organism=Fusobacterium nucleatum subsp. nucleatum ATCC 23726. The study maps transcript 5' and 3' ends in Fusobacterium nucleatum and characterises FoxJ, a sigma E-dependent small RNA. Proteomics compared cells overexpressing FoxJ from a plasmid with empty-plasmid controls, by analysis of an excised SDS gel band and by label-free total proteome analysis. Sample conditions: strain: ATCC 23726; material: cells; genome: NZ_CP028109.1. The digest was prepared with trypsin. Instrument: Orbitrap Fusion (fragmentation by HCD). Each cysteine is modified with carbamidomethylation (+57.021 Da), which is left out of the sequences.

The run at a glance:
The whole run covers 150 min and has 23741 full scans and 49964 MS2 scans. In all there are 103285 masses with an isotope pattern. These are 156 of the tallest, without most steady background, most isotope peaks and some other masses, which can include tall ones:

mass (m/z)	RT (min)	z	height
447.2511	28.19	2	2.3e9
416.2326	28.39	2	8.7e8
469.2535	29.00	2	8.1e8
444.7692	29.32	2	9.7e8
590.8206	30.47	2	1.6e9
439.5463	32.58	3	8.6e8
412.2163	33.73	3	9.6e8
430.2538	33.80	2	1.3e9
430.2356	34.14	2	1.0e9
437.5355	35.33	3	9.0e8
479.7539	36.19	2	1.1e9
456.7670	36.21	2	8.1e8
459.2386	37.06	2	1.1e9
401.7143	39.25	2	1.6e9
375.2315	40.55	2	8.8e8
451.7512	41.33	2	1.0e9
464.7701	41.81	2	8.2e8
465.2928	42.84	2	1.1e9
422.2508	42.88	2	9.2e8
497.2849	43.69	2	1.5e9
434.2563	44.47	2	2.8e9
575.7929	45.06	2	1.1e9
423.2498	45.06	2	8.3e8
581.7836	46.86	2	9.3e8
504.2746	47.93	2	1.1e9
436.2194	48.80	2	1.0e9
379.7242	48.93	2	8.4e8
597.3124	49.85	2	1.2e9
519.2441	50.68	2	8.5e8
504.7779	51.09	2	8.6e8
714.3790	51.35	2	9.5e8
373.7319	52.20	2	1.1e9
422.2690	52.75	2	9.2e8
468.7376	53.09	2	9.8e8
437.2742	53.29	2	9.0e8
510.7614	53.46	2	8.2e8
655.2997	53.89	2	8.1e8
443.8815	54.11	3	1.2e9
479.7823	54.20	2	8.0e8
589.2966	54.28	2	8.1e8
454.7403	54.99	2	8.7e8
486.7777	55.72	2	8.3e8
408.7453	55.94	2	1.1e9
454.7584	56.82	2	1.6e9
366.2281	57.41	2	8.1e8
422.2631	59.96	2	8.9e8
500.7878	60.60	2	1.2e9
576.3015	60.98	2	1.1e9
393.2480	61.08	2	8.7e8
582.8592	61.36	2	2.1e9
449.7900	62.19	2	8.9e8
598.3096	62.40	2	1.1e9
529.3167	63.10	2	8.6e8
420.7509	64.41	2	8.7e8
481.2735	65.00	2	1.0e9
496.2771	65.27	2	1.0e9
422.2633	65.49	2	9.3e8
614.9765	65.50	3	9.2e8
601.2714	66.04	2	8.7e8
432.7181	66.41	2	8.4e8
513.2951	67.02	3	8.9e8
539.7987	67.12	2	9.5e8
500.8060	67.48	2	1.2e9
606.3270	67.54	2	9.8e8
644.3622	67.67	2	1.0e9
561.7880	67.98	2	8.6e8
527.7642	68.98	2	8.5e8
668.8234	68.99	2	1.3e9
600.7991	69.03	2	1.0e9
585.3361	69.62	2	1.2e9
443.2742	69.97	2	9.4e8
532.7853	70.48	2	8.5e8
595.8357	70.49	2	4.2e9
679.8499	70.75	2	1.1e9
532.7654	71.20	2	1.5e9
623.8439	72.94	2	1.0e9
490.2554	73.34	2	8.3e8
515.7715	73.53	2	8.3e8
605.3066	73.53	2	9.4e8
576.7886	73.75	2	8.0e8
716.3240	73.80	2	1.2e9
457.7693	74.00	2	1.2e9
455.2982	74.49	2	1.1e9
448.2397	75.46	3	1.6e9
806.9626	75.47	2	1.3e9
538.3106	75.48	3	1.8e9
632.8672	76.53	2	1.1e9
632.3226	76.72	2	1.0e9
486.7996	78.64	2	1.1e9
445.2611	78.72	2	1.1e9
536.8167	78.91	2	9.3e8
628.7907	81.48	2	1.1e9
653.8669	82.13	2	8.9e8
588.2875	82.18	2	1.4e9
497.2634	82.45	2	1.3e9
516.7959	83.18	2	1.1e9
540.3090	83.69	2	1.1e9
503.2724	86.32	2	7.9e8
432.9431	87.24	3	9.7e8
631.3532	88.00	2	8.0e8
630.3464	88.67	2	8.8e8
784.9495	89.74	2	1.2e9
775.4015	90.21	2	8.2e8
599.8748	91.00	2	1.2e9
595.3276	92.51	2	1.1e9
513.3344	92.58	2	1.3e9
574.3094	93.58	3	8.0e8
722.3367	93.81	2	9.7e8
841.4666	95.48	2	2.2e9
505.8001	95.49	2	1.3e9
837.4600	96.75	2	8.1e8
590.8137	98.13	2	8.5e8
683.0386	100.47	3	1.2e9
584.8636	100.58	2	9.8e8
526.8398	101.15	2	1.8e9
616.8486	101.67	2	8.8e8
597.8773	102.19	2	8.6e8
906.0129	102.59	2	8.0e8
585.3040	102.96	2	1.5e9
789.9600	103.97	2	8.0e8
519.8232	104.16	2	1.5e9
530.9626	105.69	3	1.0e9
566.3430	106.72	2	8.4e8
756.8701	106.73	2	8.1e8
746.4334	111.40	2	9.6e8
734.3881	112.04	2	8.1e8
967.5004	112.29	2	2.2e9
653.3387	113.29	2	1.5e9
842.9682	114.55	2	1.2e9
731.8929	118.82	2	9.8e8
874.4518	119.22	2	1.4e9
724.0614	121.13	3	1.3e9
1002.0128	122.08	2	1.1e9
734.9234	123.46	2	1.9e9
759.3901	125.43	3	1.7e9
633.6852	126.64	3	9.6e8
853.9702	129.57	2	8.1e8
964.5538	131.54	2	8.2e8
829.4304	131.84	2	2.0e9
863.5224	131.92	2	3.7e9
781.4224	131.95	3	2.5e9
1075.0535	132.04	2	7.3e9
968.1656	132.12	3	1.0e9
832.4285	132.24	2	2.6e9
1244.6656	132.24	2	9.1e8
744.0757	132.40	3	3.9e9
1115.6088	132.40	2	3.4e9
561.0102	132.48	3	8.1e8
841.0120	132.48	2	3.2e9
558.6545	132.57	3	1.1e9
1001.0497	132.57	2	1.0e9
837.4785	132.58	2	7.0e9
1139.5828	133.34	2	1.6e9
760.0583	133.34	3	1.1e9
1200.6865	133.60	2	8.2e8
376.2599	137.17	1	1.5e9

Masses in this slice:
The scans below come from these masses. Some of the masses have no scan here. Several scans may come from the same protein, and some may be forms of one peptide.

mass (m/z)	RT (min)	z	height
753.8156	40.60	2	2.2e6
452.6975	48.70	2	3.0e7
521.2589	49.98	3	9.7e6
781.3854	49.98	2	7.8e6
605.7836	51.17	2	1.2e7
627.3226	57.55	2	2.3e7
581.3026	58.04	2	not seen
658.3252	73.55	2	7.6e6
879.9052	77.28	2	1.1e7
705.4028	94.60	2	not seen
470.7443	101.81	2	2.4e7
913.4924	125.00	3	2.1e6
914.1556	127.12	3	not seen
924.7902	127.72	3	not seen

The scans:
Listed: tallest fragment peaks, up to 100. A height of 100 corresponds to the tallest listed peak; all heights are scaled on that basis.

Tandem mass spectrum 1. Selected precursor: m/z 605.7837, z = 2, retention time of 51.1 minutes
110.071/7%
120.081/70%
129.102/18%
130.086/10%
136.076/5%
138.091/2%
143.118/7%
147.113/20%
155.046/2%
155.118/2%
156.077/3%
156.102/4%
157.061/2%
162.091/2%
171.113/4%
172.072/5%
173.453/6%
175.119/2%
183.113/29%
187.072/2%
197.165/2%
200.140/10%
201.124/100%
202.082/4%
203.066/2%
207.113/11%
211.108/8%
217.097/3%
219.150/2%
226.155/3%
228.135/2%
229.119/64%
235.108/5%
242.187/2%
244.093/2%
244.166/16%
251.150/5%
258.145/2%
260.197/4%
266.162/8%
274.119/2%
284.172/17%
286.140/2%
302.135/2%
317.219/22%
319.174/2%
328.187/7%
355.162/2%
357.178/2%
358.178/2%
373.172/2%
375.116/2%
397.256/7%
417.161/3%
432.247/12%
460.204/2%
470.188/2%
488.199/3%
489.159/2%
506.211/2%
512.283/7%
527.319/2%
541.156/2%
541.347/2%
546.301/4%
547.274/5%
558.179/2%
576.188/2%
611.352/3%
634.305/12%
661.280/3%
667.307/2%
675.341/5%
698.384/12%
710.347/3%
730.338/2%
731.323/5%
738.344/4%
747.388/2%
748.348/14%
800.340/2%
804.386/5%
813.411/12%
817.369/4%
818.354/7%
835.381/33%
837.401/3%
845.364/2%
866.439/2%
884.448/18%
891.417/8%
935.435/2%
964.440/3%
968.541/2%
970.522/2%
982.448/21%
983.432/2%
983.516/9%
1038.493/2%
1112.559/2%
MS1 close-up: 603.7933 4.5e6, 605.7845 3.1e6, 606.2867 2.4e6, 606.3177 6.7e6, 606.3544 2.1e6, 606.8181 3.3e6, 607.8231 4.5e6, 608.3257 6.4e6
Ranked matches:
* EVFSNSDDGIK (confidence 99%)
Protein: MORN repeat protein (HMPREF0397_0398, D5RB13)
Peak identities: 201.124 = a2+, 120.081 = imm F, 229.119 = b2+, 835.381 = y8+, 317.219 = y3+, 982.448 = y9+, 147.113 = y1+, 129.102 = y1-H2O+, 748.348 = y7+, 634.305 = y6+, 432.247 = y4+, 207.113 = internal FS-CO, 130.086 = y1-NH3+, 211.108 = b2-H2O+, 818.354 = y8-NH3+, 143.118 = internal GI-CO, 731.323 = y7-NH3+, 235.108 = internal FS, 547.274 = y5+, 171.113 = internal GI, 260.197 = y2+, 202.082 = internal SN, 817.369 = y8-H2O+, 964.440 = y9-H2O+, 217.097 = internal FS-H2O, 286.140 = internal DGI, 375.116 = internal SDDG, 730.338 = y7-H2O+, 358.178 = b3-H2O+, 203.066 = internal SD, 242.187 = y2-H2O+

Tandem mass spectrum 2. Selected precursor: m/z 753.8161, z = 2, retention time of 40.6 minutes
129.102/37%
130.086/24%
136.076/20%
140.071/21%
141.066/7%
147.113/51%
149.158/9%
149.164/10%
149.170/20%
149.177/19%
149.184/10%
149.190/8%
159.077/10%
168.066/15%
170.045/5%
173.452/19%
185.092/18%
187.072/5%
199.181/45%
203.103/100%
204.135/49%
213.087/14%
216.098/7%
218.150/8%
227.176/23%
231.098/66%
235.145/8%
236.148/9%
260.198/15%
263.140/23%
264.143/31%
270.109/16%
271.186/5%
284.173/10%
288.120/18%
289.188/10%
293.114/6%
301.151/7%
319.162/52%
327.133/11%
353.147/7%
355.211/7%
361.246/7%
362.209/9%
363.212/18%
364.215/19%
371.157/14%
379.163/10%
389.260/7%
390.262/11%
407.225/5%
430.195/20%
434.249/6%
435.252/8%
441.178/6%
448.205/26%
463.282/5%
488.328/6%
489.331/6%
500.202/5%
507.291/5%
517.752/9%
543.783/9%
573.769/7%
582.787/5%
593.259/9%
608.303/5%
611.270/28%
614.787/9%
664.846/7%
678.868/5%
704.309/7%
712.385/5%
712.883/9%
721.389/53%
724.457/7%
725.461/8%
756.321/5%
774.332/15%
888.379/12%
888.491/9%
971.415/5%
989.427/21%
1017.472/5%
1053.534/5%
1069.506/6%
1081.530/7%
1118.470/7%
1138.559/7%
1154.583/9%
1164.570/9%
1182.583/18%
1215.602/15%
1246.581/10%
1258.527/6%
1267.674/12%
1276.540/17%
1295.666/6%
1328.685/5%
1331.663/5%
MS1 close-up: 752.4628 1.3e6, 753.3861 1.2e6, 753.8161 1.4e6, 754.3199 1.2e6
Ranked matches:
* TEGTETNYYEN[Deamidated]GK (confidence 99%)
Protein: MORN repeat protein (HMPREF0397_0398, D5RB13)
Peak identities: 203.103 = a2+, 231.098 = b2+, 319.162 = y3+, 147.113 = y1+, 204.135 = y2+, 129.102 = y1-H2O+, 611.270 = y5+, 448.205 = y4+, 130.086 = y1-NH3+, 989.427 = y8+, 430.195 = y4-H2O+, 136.076 = imm Y, 288.120 = b3+, 1276.540 = y11+, 270.109 = b3-H2O+, 774.332 = y6+, 371.157 = b4-H2O+, 213.087 = b2-H2O+, 888.379 = y7+, 327.133 = internal YY, 379.163 = internal TNY, 159.077 = internal GT, 593.259 = y5-H2O+, 141.066 = internal GT-H2O, 301.151 = y3-H2O+, 216.098 = internal TN, 1118.470 = y9+, 293.114 = internal YE, 441.178 = internal NYY, 1258.527 = y11-H2O+, 971.415 = y8-H2O+, 756.321 = y6-H2O+, 187.072 = internal EG, 500.202 = b5-H2O+

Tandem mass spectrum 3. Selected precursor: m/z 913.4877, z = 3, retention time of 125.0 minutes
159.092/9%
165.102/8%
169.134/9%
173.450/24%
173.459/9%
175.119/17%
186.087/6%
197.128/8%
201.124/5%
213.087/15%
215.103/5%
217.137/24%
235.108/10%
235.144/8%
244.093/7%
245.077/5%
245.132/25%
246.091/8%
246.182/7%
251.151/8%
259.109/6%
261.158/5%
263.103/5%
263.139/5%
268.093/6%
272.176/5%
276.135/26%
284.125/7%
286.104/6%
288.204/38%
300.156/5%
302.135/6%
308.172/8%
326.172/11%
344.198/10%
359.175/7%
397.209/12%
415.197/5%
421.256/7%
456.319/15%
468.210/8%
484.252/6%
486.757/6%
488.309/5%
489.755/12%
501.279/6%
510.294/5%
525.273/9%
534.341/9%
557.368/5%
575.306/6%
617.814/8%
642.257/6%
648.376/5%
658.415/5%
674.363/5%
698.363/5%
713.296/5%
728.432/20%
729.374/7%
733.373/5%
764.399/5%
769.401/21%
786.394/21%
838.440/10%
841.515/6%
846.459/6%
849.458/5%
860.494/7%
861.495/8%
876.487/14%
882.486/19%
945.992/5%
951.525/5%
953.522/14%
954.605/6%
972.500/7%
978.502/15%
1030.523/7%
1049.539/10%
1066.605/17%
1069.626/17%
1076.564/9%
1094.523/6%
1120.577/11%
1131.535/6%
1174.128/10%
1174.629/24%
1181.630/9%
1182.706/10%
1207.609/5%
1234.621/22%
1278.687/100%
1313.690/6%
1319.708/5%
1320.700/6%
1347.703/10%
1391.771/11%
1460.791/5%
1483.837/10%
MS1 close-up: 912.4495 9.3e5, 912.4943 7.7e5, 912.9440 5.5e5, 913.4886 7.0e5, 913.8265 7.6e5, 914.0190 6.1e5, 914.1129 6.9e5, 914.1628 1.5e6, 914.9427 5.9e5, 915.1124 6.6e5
Ranked matches:
* IHGIISNGGEAANIIPDLAIANFYVR (confidence 90%)
Protein: Peptidase M20 domain-containing protein 2 (amaA, D5RD34)
Peak identities: 1278.687 = y11+, 1234.621 = b13+, 769.401 = y6+, 882.486 = y7+, 1066.605 = y9+, 175.119 = y1+, 978.502 = b10+, 953.522 = y8+, 489.755 = b10++, 397.209 = internal PDLA, 1391.771 = y12+, 1120.577 = b12+, 326.172 = internal IPD, 1049.539 = b11+, 1347.703 = b14+, 525.273 = b11++, 1181.630 = y10+, 534.341 = b5+, 251.151 = b2+, 617.814 = b13++, 308.172 = b3+, 421.256 = b4+, 244.093 = internal GGE, 1320.700 = a14+ iso1, 698.363 = y5+, 849.458 = b9+, 300.156 = internal DLA, 510.294 = internal PDLAI, 1460.791 = b15+, 1319.708 = a14+

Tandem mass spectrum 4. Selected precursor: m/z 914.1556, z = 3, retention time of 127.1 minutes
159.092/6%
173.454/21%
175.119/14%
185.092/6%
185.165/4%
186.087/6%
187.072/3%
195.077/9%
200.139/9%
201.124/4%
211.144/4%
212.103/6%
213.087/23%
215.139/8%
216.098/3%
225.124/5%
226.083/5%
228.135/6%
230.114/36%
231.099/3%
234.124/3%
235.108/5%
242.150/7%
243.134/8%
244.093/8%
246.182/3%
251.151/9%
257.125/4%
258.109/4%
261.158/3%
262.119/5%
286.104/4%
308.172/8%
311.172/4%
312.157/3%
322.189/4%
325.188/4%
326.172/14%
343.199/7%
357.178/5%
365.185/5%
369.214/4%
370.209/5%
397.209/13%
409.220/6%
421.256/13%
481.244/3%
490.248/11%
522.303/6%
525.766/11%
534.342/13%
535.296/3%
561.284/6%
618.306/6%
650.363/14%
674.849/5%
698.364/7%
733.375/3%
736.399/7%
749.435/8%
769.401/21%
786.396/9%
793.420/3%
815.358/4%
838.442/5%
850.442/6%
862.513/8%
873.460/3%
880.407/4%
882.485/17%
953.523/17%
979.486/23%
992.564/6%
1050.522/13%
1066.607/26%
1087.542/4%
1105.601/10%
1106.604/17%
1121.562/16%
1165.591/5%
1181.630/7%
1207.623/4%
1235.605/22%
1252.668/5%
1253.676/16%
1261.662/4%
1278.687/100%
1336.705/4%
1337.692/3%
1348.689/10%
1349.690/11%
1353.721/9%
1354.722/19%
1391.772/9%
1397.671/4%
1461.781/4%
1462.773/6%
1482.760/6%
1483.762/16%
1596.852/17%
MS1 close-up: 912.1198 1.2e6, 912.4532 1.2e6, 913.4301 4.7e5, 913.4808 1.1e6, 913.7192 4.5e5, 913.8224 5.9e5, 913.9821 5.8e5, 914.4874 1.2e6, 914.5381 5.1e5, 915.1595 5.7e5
Ranked matches:
* IHGIISN[Deamidated]GGEAANIIPDLAIANFYVR with an M+1 precursor (confidence 90%)
Protein: Peptidase M20 domain-containing protein 2 (amaA, D5RD34)
Peak identities: 1278.687 = y11+, 1066.607 = y9+, 213.087 = internal PD, 979.486 = b10+, 1235.605 = b13+, 769.401 = y6+, 882.485 = y7+, 953.523 = y8+, 1121.562 = b12+, 175.119 = y1+, 326.172 = internal IPD, 1050.522 = b11+, 421.256 = b4+, 534.342 = b5+, 397.209 = internal PDLA, 525.766 = b11++, 490.248 = b10++, 1349.690 = b14+ iso1, 1348.689 = b14+, 251.151 = b2+, 1391.772 = y12+, 200.139 = internal NI-CO, 244.093 = internal GGE, 308.172 = b3+, 736.399 = b7+, 1181.630 = y10+, 698.364 = y5+, 228.135 = internal NI, 850.442 = b9+, 1462.773 = b15+ iso1, 618.306 = b13++, 561.284 = b12++, 185.092 = internal PD-CO, 186.087 = internal AN, 262.119 = internal NF, 674.849 = b14++, 370.209 = internal AANI, 226.083 = internal GGE-H2O, 1261.662 = y11-NH3+, 258.109 = internal GEA, 257.125 = internal AAN, 201.124 = internal IS, 1461.781 = b15+, 211.144 = internal IP, 481.244 = b10-H2O++, 793.420 = b8+, 234.124 = internal NF-CO, 187.072 = internal GE

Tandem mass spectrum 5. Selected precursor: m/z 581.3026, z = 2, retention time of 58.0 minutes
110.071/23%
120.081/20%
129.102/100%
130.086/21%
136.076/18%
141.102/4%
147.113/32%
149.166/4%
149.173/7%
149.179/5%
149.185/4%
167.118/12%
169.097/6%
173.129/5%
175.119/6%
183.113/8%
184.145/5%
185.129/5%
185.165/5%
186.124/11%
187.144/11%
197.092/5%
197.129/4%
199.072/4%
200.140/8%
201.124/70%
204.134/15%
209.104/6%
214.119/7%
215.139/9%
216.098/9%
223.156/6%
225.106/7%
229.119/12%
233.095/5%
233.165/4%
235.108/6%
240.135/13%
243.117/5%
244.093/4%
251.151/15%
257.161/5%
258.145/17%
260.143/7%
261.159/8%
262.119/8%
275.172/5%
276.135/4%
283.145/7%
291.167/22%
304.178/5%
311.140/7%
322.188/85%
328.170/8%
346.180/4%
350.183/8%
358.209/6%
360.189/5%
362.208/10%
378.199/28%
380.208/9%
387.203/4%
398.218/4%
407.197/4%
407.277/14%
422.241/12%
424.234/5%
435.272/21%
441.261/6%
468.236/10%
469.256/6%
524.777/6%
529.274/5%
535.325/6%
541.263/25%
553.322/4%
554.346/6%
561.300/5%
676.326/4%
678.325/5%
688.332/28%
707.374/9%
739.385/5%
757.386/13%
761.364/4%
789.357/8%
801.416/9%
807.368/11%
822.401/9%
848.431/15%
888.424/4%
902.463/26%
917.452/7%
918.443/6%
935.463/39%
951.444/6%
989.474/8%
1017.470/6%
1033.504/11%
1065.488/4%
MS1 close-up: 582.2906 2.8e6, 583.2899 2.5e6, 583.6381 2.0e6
Ranked matches:
* KMTIFYSSGK (confidence 99%)
Protein: MORN repeat protein (HMPREF0397_0398, D5RB13)
Peak identities: 129.102 = y1-H2O+, 147.113 = y1+, 688.332 = y6+, 378.199 = y4+, 902.463 = y8+, 541.263 = y5+, 291.167 = y3+, 130.086 = y1-NH3+, 120.081 = imm F, 136.076 = imm Y, 204.134 = y2+, 186.124 = y2-H2O+, 1033.504 = y9+, 362.208 = internal TIF, 801.416 = y7+, 328.170 = internal MTI-H2O, 260.143 = b2+, 360.189 = y4-H2O+, 243.117 = b2-NH3+, 346.180 = internal MTI

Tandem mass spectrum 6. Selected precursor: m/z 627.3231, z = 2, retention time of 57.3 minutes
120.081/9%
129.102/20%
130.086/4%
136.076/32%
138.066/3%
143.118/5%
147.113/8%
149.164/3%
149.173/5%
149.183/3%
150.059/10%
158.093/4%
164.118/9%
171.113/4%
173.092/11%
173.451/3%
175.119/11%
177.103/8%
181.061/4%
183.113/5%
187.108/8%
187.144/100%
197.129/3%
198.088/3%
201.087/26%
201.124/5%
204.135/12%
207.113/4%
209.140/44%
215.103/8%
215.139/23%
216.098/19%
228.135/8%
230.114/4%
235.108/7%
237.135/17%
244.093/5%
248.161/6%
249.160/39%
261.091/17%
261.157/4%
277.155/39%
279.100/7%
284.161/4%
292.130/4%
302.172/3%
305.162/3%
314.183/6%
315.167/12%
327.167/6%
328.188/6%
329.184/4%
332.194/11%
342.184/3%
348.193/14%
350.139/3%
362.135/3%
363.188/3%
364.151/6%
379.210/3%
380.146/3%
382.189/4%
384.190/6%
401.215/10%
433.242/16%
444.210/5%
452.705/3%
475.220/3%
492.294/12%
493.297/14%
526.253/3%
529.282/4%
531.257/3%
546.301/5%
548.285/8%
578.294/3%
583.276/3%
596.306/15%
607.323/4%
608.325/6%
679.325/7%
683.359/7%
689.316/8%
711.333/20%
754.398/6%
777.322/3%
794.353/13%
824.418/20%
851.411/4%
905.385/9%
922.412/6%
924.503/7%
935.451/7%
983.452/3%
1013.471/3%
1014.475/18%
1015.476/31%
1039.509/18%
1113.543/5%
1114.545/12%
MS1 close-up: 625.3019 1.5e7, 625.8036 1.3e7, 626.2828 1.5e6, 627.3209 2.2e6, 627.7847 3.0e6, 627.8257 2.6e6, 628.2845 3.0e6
Ranked matches:
* TLSQLDYTQGK (confidence 99%)
Protein: MORN repeat protein (HMPREF0397_0398, D5RB13)
Peak identities: 187.144 = a2+, 136.076 = imm Y, 215.139 = b2+, 129.102 = y1-H2O+, 824.418 = y7+, 711.333 = y6+, 1039.509 = y9+, 433.242 = y4+, 596.306 = y5+, 204.135 = y2+, 315.167 = y3-NH3+, 332.194 = y3+, 147.113 = y1+, 187.108 = y2-NH3+, 935.451 = y8-NH3+, 314.183 = y3-H2O+, 444.210 = internal SQLD, 130.086 = y1-NH3+, 329.184 = internal LSQ, 284.161 = b3-H2O+, 197.129 = b2-H2O+, 362.135 = internal DYT-H2O, 578.294 = y5-H2O+, 302.172 = b3+, 380.146 = internal DYT

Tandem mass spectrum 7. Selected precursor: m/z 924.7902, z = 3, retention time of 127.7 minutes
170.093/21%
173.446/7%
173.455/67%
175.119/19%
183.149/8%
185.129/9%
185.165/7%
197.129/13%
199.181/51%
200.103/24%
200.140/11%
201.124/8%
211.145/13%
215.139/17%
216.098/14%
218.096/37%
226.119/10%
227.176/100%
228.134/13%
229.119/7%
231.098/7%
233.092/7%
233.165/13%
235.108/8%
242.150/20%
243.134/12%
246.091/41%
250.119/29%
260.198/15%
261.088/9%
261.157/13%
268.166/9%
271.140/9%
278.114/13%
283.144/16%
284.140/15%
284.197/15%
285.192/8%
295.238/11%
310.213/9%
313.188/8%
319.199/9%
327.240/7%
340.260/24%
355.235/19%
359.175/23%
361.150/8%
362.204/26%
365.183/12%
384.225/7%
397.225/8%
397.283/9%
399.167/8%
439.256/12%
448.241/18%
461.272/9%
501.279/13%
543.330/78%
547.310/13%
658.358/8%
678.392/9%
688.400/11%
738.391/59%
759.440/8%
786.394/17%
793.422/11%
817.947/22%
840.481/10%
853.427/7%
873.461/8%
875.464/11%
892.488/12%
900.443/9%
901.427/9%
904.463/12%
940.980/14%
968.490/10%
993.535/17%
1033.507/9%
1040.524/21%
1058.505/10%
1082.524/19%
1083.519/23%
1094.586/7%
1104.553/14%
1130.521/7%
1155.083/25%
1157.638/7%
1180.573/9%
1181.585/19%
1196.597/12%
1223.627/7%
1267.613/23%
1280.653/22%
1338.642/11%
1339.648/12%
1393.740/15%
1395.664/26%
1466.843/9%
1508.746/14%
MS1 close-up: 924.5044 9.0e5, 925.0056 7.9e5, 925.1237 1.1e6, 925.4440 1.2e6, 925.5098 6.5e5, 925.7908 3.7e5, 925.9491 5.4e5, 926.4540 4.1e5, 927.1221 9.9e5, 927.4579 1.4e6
Ranked matches:
* GAALASDTELEITNYETSFANLVTNK (confidence 90%)
Protein: Peptidase M20 domain-containing protein 2 (amaA, D5RD34)
Peak identities: 362.204 = y3+, 200.103 = b3+, 993.535 = y9+, 261.157 = y2+, 688.400 = y6+, 1058.505 = b11+, 461.272 = y4+, 313.188 = b4+, 285.192 = a4+, 759.440 = y7+, 1094.586 = y10+, 384.225 = b5+, 1223.627 = y11+

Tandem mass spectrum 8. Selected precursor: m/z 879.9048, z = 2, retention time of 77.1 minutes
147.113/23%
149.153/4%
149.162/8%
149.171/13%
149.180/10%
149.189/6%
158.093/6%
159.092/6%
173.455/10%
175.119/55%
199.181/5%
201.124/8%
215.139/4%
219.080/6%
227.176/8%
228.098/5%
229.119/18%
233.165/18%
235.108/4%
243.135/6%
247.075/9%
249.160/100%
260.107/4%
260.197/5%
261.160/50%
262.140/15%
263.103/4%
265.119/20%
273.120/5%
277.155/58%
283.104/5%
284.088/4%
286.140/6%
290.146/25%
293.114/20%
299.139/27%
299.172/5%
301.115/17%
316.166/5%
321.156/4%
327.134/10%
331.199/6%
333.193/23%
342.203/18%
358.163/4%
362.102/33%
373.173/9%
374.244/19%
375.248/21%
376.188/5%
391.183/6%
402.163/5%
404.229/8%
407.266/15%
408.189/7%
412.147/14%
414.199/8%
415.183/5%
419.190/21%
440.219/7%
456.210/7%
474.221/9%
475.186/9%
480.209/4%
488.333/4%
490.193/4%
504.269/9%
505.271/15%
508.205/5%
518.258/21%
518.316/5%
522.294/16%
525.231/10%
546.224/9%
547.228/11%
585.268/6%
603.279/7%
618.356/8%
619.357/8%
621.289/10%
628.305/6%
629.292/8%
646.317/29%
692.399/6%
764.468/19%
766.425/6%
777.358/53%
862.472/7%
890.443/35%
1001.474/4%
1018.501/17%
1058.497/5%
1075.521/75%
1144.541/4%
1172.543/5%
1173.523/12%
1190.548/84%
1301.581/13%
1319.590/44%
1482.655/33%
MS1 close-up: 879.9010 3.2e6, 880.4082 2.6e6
Ranked matches:
* IYYEN[Deamidated]GQLMQVEDR (confidence 99%)
Protein: MORN repeat protein (HMPREF0397_0398, D5RB13)
Peak identities: 249.160 = a2+, 1190.548 = y10+, 1075.521 = y9+, 277.155 = b2+, 175.119 = y1+, 777.358 = y6+, 1319.590 = y11+, 890.443 = y7+, 1482.655 = y12+, 646.317 = y5+, 299.139 = internal YY-CO, 290.146 = y2+, 518.258 = y4+, 419.190 = y3+, 265.119 = internal YE-CO, 293.114 = internal YE, 229.119 = internal VE, 301.115 = internal N[Deamidated]GQ, 1018.501 = y8+, 1301.581 = y11-H2O+, 1173.523 = y10-NH3+, 327.134 = internal YY, 629.292 = y5-NH3+, 201.124 = internal VE-CO, 414.199 = internal N[Deamidated]GQL, 440.219 = b3+, 158.093 = y1-NH3+, 628.305 = y5-H2O+, 402.163 = y3-NH3+, 1172.543 = y10-H2O+, 1058.497 = y9-NH3+, 273.120 = y2-NH3+, 299.172 = internal GQL, 1001.474 = y8-NH3+, 260.107 = internal MQ

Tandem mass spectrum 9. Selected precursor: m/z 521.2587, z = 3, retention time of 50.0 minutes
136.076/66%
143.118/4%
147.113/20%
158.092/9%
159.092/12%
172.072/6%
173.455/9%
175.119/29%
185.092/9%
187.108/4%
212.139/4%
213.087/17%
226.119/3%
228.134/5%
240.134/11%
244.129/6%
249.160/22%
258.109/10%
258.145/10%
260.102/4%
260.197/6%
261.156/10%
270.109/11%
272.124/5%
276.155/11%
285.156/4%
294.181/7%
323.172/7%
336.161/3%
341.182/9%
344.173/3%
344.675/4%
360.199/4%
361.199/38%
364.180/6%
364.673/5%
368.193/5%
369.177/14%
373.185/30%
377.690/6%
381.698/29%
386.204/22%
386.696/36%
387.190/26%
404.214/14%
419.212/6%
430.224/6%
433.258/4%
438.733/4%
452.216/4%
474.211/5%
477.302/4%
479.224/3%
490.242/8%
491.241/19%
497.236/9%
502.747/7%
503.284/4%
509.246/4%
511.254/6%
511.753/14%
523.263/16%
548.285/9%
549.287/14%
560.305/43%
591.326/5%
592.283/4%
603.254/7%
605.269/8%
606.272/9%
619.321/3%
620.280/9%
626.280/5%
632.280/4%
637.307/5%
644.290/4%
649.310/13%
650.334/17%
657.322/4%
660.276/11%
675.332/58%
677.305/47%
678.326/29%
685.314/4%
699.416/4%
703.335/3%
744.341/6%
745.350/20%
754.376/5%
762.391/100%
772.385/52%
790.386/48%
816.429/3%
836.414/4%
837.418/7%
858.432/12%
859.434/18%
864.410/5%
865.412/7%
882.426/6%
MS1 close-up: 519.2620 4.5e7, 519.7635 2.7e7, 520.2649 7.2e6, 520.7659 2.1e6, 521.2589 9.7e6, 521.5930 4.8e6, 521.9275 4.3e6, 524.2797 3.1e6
Ranked matches:
* GNYREGLPDGVQEK (confidence 99%)
Protein: MORN repeat protein (HMPREF0397_0398, D5RB13)
Peak identities: 762.391 = a7+, 136.076 = imm Y, 675.332 = y6+, 772.385 = y7+, 790.386 = b7+, 677.305 = b6+, 560.305 = y5+, 386.696 = y7++, 387.190 = y3-NH3+, 386.204 = y3-H2O+, 147.113 = y1+, 491.241 = b4+, 213.087 = internal PD, 404.214 = y3+, 369.177 = internal PDGV, 649.310 = a6+, 270.109 = internal PDG, 276.155 = y2+, 660.276 = b6-NH3+, 258.109 = internal QE, 258.145 = y2-H2O+, 185.092 = internal PD-CO, 497.236 = internal PDGVQ, 620.280 = b5+, 603.254 = b5-NH3+, 172.072 = b2+, 377.690 = y7-H2O++, 754.376 = y7-H2O+, 626.280 = internal PDGVQE, 228.134 = internal VQ, 474.211 = b4-NH3+, 272.124 = internal DGV, 592.283 = a5+, 657.322 = y6-H2O+, 285.156 = internal GVQ, 503.284 = y4+

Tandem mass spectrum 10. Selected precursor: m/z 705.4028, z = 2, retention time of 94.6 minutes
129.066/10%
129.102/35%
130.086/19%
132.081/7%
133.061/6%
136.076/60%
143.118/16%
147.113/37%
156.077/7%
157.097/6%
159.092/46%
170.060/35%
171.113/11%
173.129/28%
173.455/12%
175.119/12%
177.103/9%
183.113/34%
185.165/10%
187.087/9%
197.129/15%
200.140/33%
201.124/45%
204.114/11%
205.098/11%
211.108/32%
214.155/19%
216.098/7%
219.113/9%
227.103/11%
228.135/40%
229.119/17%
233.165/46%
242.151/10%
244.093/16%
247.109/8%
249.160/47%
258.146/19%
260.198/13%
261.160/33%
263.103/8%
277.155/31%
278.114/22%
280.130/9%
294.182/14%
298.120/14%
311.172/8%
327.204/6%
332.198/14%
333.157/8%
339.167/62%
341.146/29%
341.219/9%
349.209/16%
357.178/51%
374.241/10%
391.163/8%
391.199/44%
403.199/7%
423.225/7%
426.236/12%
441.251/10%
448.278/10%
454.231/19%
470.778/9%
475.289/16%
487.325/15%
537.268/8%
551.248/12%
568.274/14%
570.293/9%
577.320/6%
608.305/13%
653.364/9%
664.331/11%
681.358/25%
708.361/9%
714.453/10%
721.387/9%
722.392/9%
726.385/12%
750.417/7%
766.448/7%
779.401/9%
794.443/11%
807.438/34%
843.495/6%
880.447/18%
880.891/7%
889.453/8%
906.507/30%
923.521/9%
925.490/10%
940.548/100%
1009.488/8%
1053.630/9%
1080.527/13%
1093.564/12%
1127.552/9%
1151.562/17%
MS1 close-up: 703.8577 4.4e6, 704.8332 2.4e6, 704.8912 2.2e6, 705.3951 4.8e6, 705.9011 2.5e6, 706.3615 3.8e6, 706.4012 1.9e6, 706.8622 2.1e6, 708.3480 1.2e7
Ranked matches:
* EVQIPENINLLK (confidence 99%)
Protein: V-type sodium ATPase, I subunit (ntpI, D5RFN2)
Peak identities: 940.548 = y8+, 339.167 = b3-H2O+, 357.178 = b3+, 201.124 = a2+, 147.113 = y1+, 129.102 = y1-H2O+, 211.108 = b2-H2O+, 341.146 = internal PEN, 681.358 = internal PENINL, 454.231 = internal IPEN, 130.086 = y1-NH3+, 229.119 = b2+, 487.325 = y4+, 568.274 = internal PENIN, 260.198 = y2+, 714.453 = y6+, 341.219 = internal VQI, 470.778 = y8++, 1053.630 = y9+, 923.521 = y8-NH3+, 843.495 = y7+
Probable co-eluting peptide: LFAAETAMEVTTK (2+), giving 261.160 = b2+, 332.198 = b3+, 349.209 = y3+, 448.278 = y4+, 577.320 = y5+, 708.361 = y6+, 779.401 = y7+, 880.447 = y8+, 1009.488 = y9+, 1080.527 = y10+, 1151.562 = y11+

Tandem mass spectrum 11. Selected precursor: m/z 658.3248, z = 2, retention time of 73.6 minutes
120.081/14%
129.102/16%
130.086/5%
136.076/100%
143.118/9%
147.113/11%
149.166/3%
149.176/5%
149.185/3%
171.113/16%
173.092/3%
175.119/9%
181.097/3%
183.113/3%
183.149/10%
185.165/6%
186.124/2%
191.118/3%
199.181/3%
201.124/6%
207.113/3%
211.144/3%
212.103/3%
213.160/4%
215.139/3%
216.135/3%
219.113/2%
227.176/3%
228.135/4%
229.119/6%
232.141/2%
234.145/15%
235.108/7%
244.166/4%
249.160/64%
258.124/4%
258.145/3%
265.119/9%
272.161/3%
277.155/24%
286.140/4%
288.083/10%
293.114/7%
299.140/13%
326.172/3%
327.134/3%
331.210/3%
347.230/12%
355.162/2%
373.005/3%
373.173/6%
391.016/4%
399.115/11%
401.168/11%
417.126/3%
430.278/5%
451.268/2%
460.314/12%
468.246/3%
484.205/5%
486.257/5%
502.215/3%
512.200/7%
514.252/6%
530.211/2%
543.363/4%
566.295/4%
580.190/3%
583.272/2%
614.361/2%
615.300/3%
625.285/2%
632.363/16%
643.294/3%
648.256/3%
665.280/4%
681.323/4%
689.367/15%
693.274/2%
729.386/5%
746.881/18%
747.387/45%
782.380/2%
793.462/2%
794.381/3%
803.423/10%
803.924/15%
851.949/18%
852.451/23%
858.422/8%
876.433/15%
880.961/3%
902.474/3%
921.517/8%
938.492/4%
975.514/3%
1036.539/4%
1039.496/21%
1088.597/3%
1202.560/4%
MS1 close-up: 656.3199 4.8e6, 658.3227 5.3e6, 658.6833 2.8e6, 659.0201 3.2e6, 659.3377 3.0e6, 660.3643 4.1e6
Ranked matches:
* IYYEN[Deamidated]GDLLSK (confidence 99%)
Protein: MORN repeat protein (HMPREF0397_0398, D5RB13)
Peak identities: 136.076 = imm Y, 249.160 = a2+, 747.387 = y7+, 277.155 = b2+, 1039.496 = y9+, 129.102 = y1-H2O+, 632.363 = y6+, 234.145 = y2+, 876.433 = y8+, 299.140 = internal YY-CO, 347.230 = y3+, 460.314 = y4+, 401.168 = internal N[Deamidated]GDL, 147.113 = y1+, 288.083 = internal N[Deamidated]GD, 265.119 = internal YE-CO, 858.422 = y8-H2O+, 293.114 = internal YE, 201.124 = internal LS, 229.119 = internal DL, 130.086 = y1-NH3+, 729.386 = y7-H2O+, 1202.560 = y10+, 286.140 = internal GDL, 227.176 = internal LL, 327.134 = internal YY, 216.135 = y2-H2O+, 417.126 = internal EN[Deamidated]GD, 199.181 = internal LL-CO, 183.113 = internal LS-H2O

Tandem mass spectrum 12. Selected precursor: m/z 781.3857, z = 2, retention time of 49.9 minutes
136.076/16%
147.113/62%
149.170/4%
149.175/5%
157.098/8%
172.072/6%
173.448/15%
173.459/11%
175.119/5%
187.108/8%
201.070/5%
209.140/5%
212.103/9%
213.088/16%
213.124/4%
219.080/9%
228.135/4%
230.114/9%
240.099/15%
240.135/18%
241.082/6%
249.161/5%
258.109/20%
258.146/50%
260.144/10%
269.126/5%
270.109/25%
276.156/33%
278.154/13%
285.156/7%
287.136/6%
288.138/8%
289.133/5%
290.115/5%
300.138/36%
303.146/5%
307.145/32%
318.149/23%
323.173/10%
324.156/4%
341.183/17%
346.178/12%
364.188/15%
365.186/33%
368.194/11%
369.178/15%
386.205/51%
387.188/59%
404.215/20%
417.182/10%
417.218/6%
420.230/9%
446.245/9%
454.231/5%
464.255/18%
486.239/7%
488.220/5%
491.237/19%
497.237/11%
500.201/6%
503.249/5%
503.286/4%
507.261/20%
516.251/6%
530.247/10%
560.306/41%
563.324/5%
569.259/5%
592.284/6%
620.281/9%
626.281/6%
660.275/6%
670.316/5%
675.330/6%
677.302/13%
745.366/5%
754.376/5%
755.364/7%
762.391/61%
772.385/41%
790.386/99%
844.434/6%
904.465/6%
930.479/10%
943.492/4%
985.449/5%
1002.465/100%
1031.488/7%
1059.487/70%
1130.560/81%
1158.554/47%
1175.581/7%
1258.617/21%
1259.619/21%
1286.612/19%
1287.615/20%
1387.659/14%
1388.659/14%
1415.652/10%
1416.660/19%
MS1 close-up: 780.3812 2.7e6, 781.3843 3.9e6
The same neutral mass as scan 9, at another charge and at about the same time. Shared peaks include that scan's b7+, y1+, y2+, y3+, y4+, y5+, y6+ and y7+.
Ranked matches:
* GNYREGLPDGVQEK (confidence 99%)
Protein: MORN repeat protein (HMPREF0397_0398, D5RB13)
Peak identities: 1002.465 = b9+, 790.386 = b7+, 1130.560 = a11+, 1059.487 = b10+, 147.113 = y1+, 762.391 = a7+, 387.188 = y3-NH3+, 386.205 = y3-H2O+, 258.146 = y2-H2O+, 1158.554 = b11+, 560.306 = y5+, 772.385 = y7+, 276.156 = y2+, 307.145 = a3+, 270.109 = internal PDG, 1259.619 = a12+ iso1, 1258.617 = a12+, 258.109 = internal QE, 1287.615 = b12+ iso1, 404.215 = y3+, 1286.612 = b12+, 491.237 = b4+, 136.076 = imm Y, 213.088 = internal PD, 369.178 = internal PDGV, 240.099 = internal QE-H2O, 1388.659 = a13+ iso1, 1387.659 = a13+, 677.302 = b6+, 497.237 = internal PDGVQ, 530.247 = b10++, 1415.652 = b13+, 230.114 = internal QE-CO, 620.281 = b5+, 157.098 = internal GV, 1031.488 = a10+, 755.364 = y7-NH3+, 285.156 = internal GVQ, 626.281 = internal PDGVQE, 675.330 = y6+, 592.284 = a5+, 172.072 = b2+, 660.275 = b6-NH3+, 754.376 = y7-H2O+, 985.449 = b9-NH3+, 228.135 = internal VQ, 503.286 = y4+

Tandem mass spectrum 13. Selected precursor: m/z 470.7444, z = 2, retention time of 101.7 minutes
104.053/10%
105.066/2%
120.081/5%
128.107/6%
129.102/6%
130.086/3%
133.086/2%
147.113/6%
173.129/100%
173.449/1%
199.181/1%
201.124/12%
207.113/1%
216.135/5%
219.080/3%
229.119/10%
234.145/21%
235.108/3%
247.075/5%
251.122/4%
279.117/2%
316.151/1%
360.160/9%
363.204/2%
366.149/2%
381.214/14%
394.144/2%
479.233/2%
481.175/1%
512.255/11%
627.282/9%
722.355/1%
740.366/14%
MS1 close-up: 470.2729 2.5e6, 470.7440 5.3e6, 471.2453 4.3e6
Ranked matches:
* SILDMFSK (confidence 50%)
* SLLDMFSK (confidence 50%)
Protein: MORN repeat protein (HMPREF0397_0398, D5RB13)
Peak identities (first sequence): 173.129 = a2+, 234.145 = y2+, 740.366 = y6+, 381.214 = y3+, 201.124 = b2+, 512.255 = y4+, 104.053 = imm M, 229.119 = internal LD, 627.282 = y5+, 360.160 = internal LDM, 129.102 = y1-H2O+, 147.113 = y1+, 120.081 = imm F, 216.135 = y2-H2O+, 247.075 = internal DM, 251.122 = internal MF-CO, 235.108 = internal FS, 219.080 = internal DM-CO, 130.086 = y1-NH3+, 366.149 = internal MFS, 394.144 = internal DMF, 279.117 = internal MF, 363.204 = y3-H2O+, 207.113 = internal FS-CO, 481.175 = internal DMFS, 722.355 = y6-H2O+

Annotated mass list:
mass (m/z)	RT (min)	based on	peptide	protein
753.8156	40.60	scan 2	TEGTETNYYEN[Deamidated]GK	MORN repeat protein (D5RB13)
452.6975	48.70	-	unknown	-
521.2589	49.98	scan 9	GNYREGLPDGVQEK	MORN repeat protein (D5RB13)
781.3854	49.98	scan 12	GNYREGLPDGVQEK	MORN repeat protein (D5RB13)
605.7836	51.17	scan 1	EVFSNSDDGIK	MORN repeat protein (D5RB13)
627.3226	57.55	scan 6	TLSQLDYTQGK	MORN repeat protein (D5RB13)
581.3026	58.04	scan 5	KMTIFYSSGK	MORN repeat protein (D5RB13)
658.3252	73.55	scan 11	IYYEN[Deamidated]GDLLSK	MORN repeat protein (D5RB13)
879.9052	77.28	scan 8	IYYEN[Deamidated]GQLMQVEDR	MORN repeat protein (D5RB13)
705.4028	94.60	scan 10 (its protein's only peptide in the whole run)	EVQIPENINLLK	ntpI (rests on one peptide)
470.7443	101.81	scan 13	SILDMFSK (I or L uncertain)	MORN repeat protein (D5RB13)
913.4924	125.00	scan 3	IHGIISNGGEAANIIPDLAIANFYVR	amaA
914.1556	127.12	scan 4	IHGIISN[Deamidated]GGEAANIIPDLAIANFYVR with an M+1 precursor	amaA
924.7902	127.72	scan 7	GAALASDTELEITNYETSFANLVTNK	amaA

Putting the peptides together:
- Scans 1, 2, 5, 6, 8, 9, 11, 12 and 13: 8 peptides of MORN repeat protein (HMPREF0397_0398, D5RB13). These scans cover residues 75-88, 106-129, 135-145, 150-159, 178-188, 197-204 and 263-276 of its 308 residues.
- Scans 3, 4 and 7: 2 peptides of Peptidase M20 domain-containing protein 2 (amaA, D5RD34). These scans cover residues 218-243 and 263-288 of its 392 residues.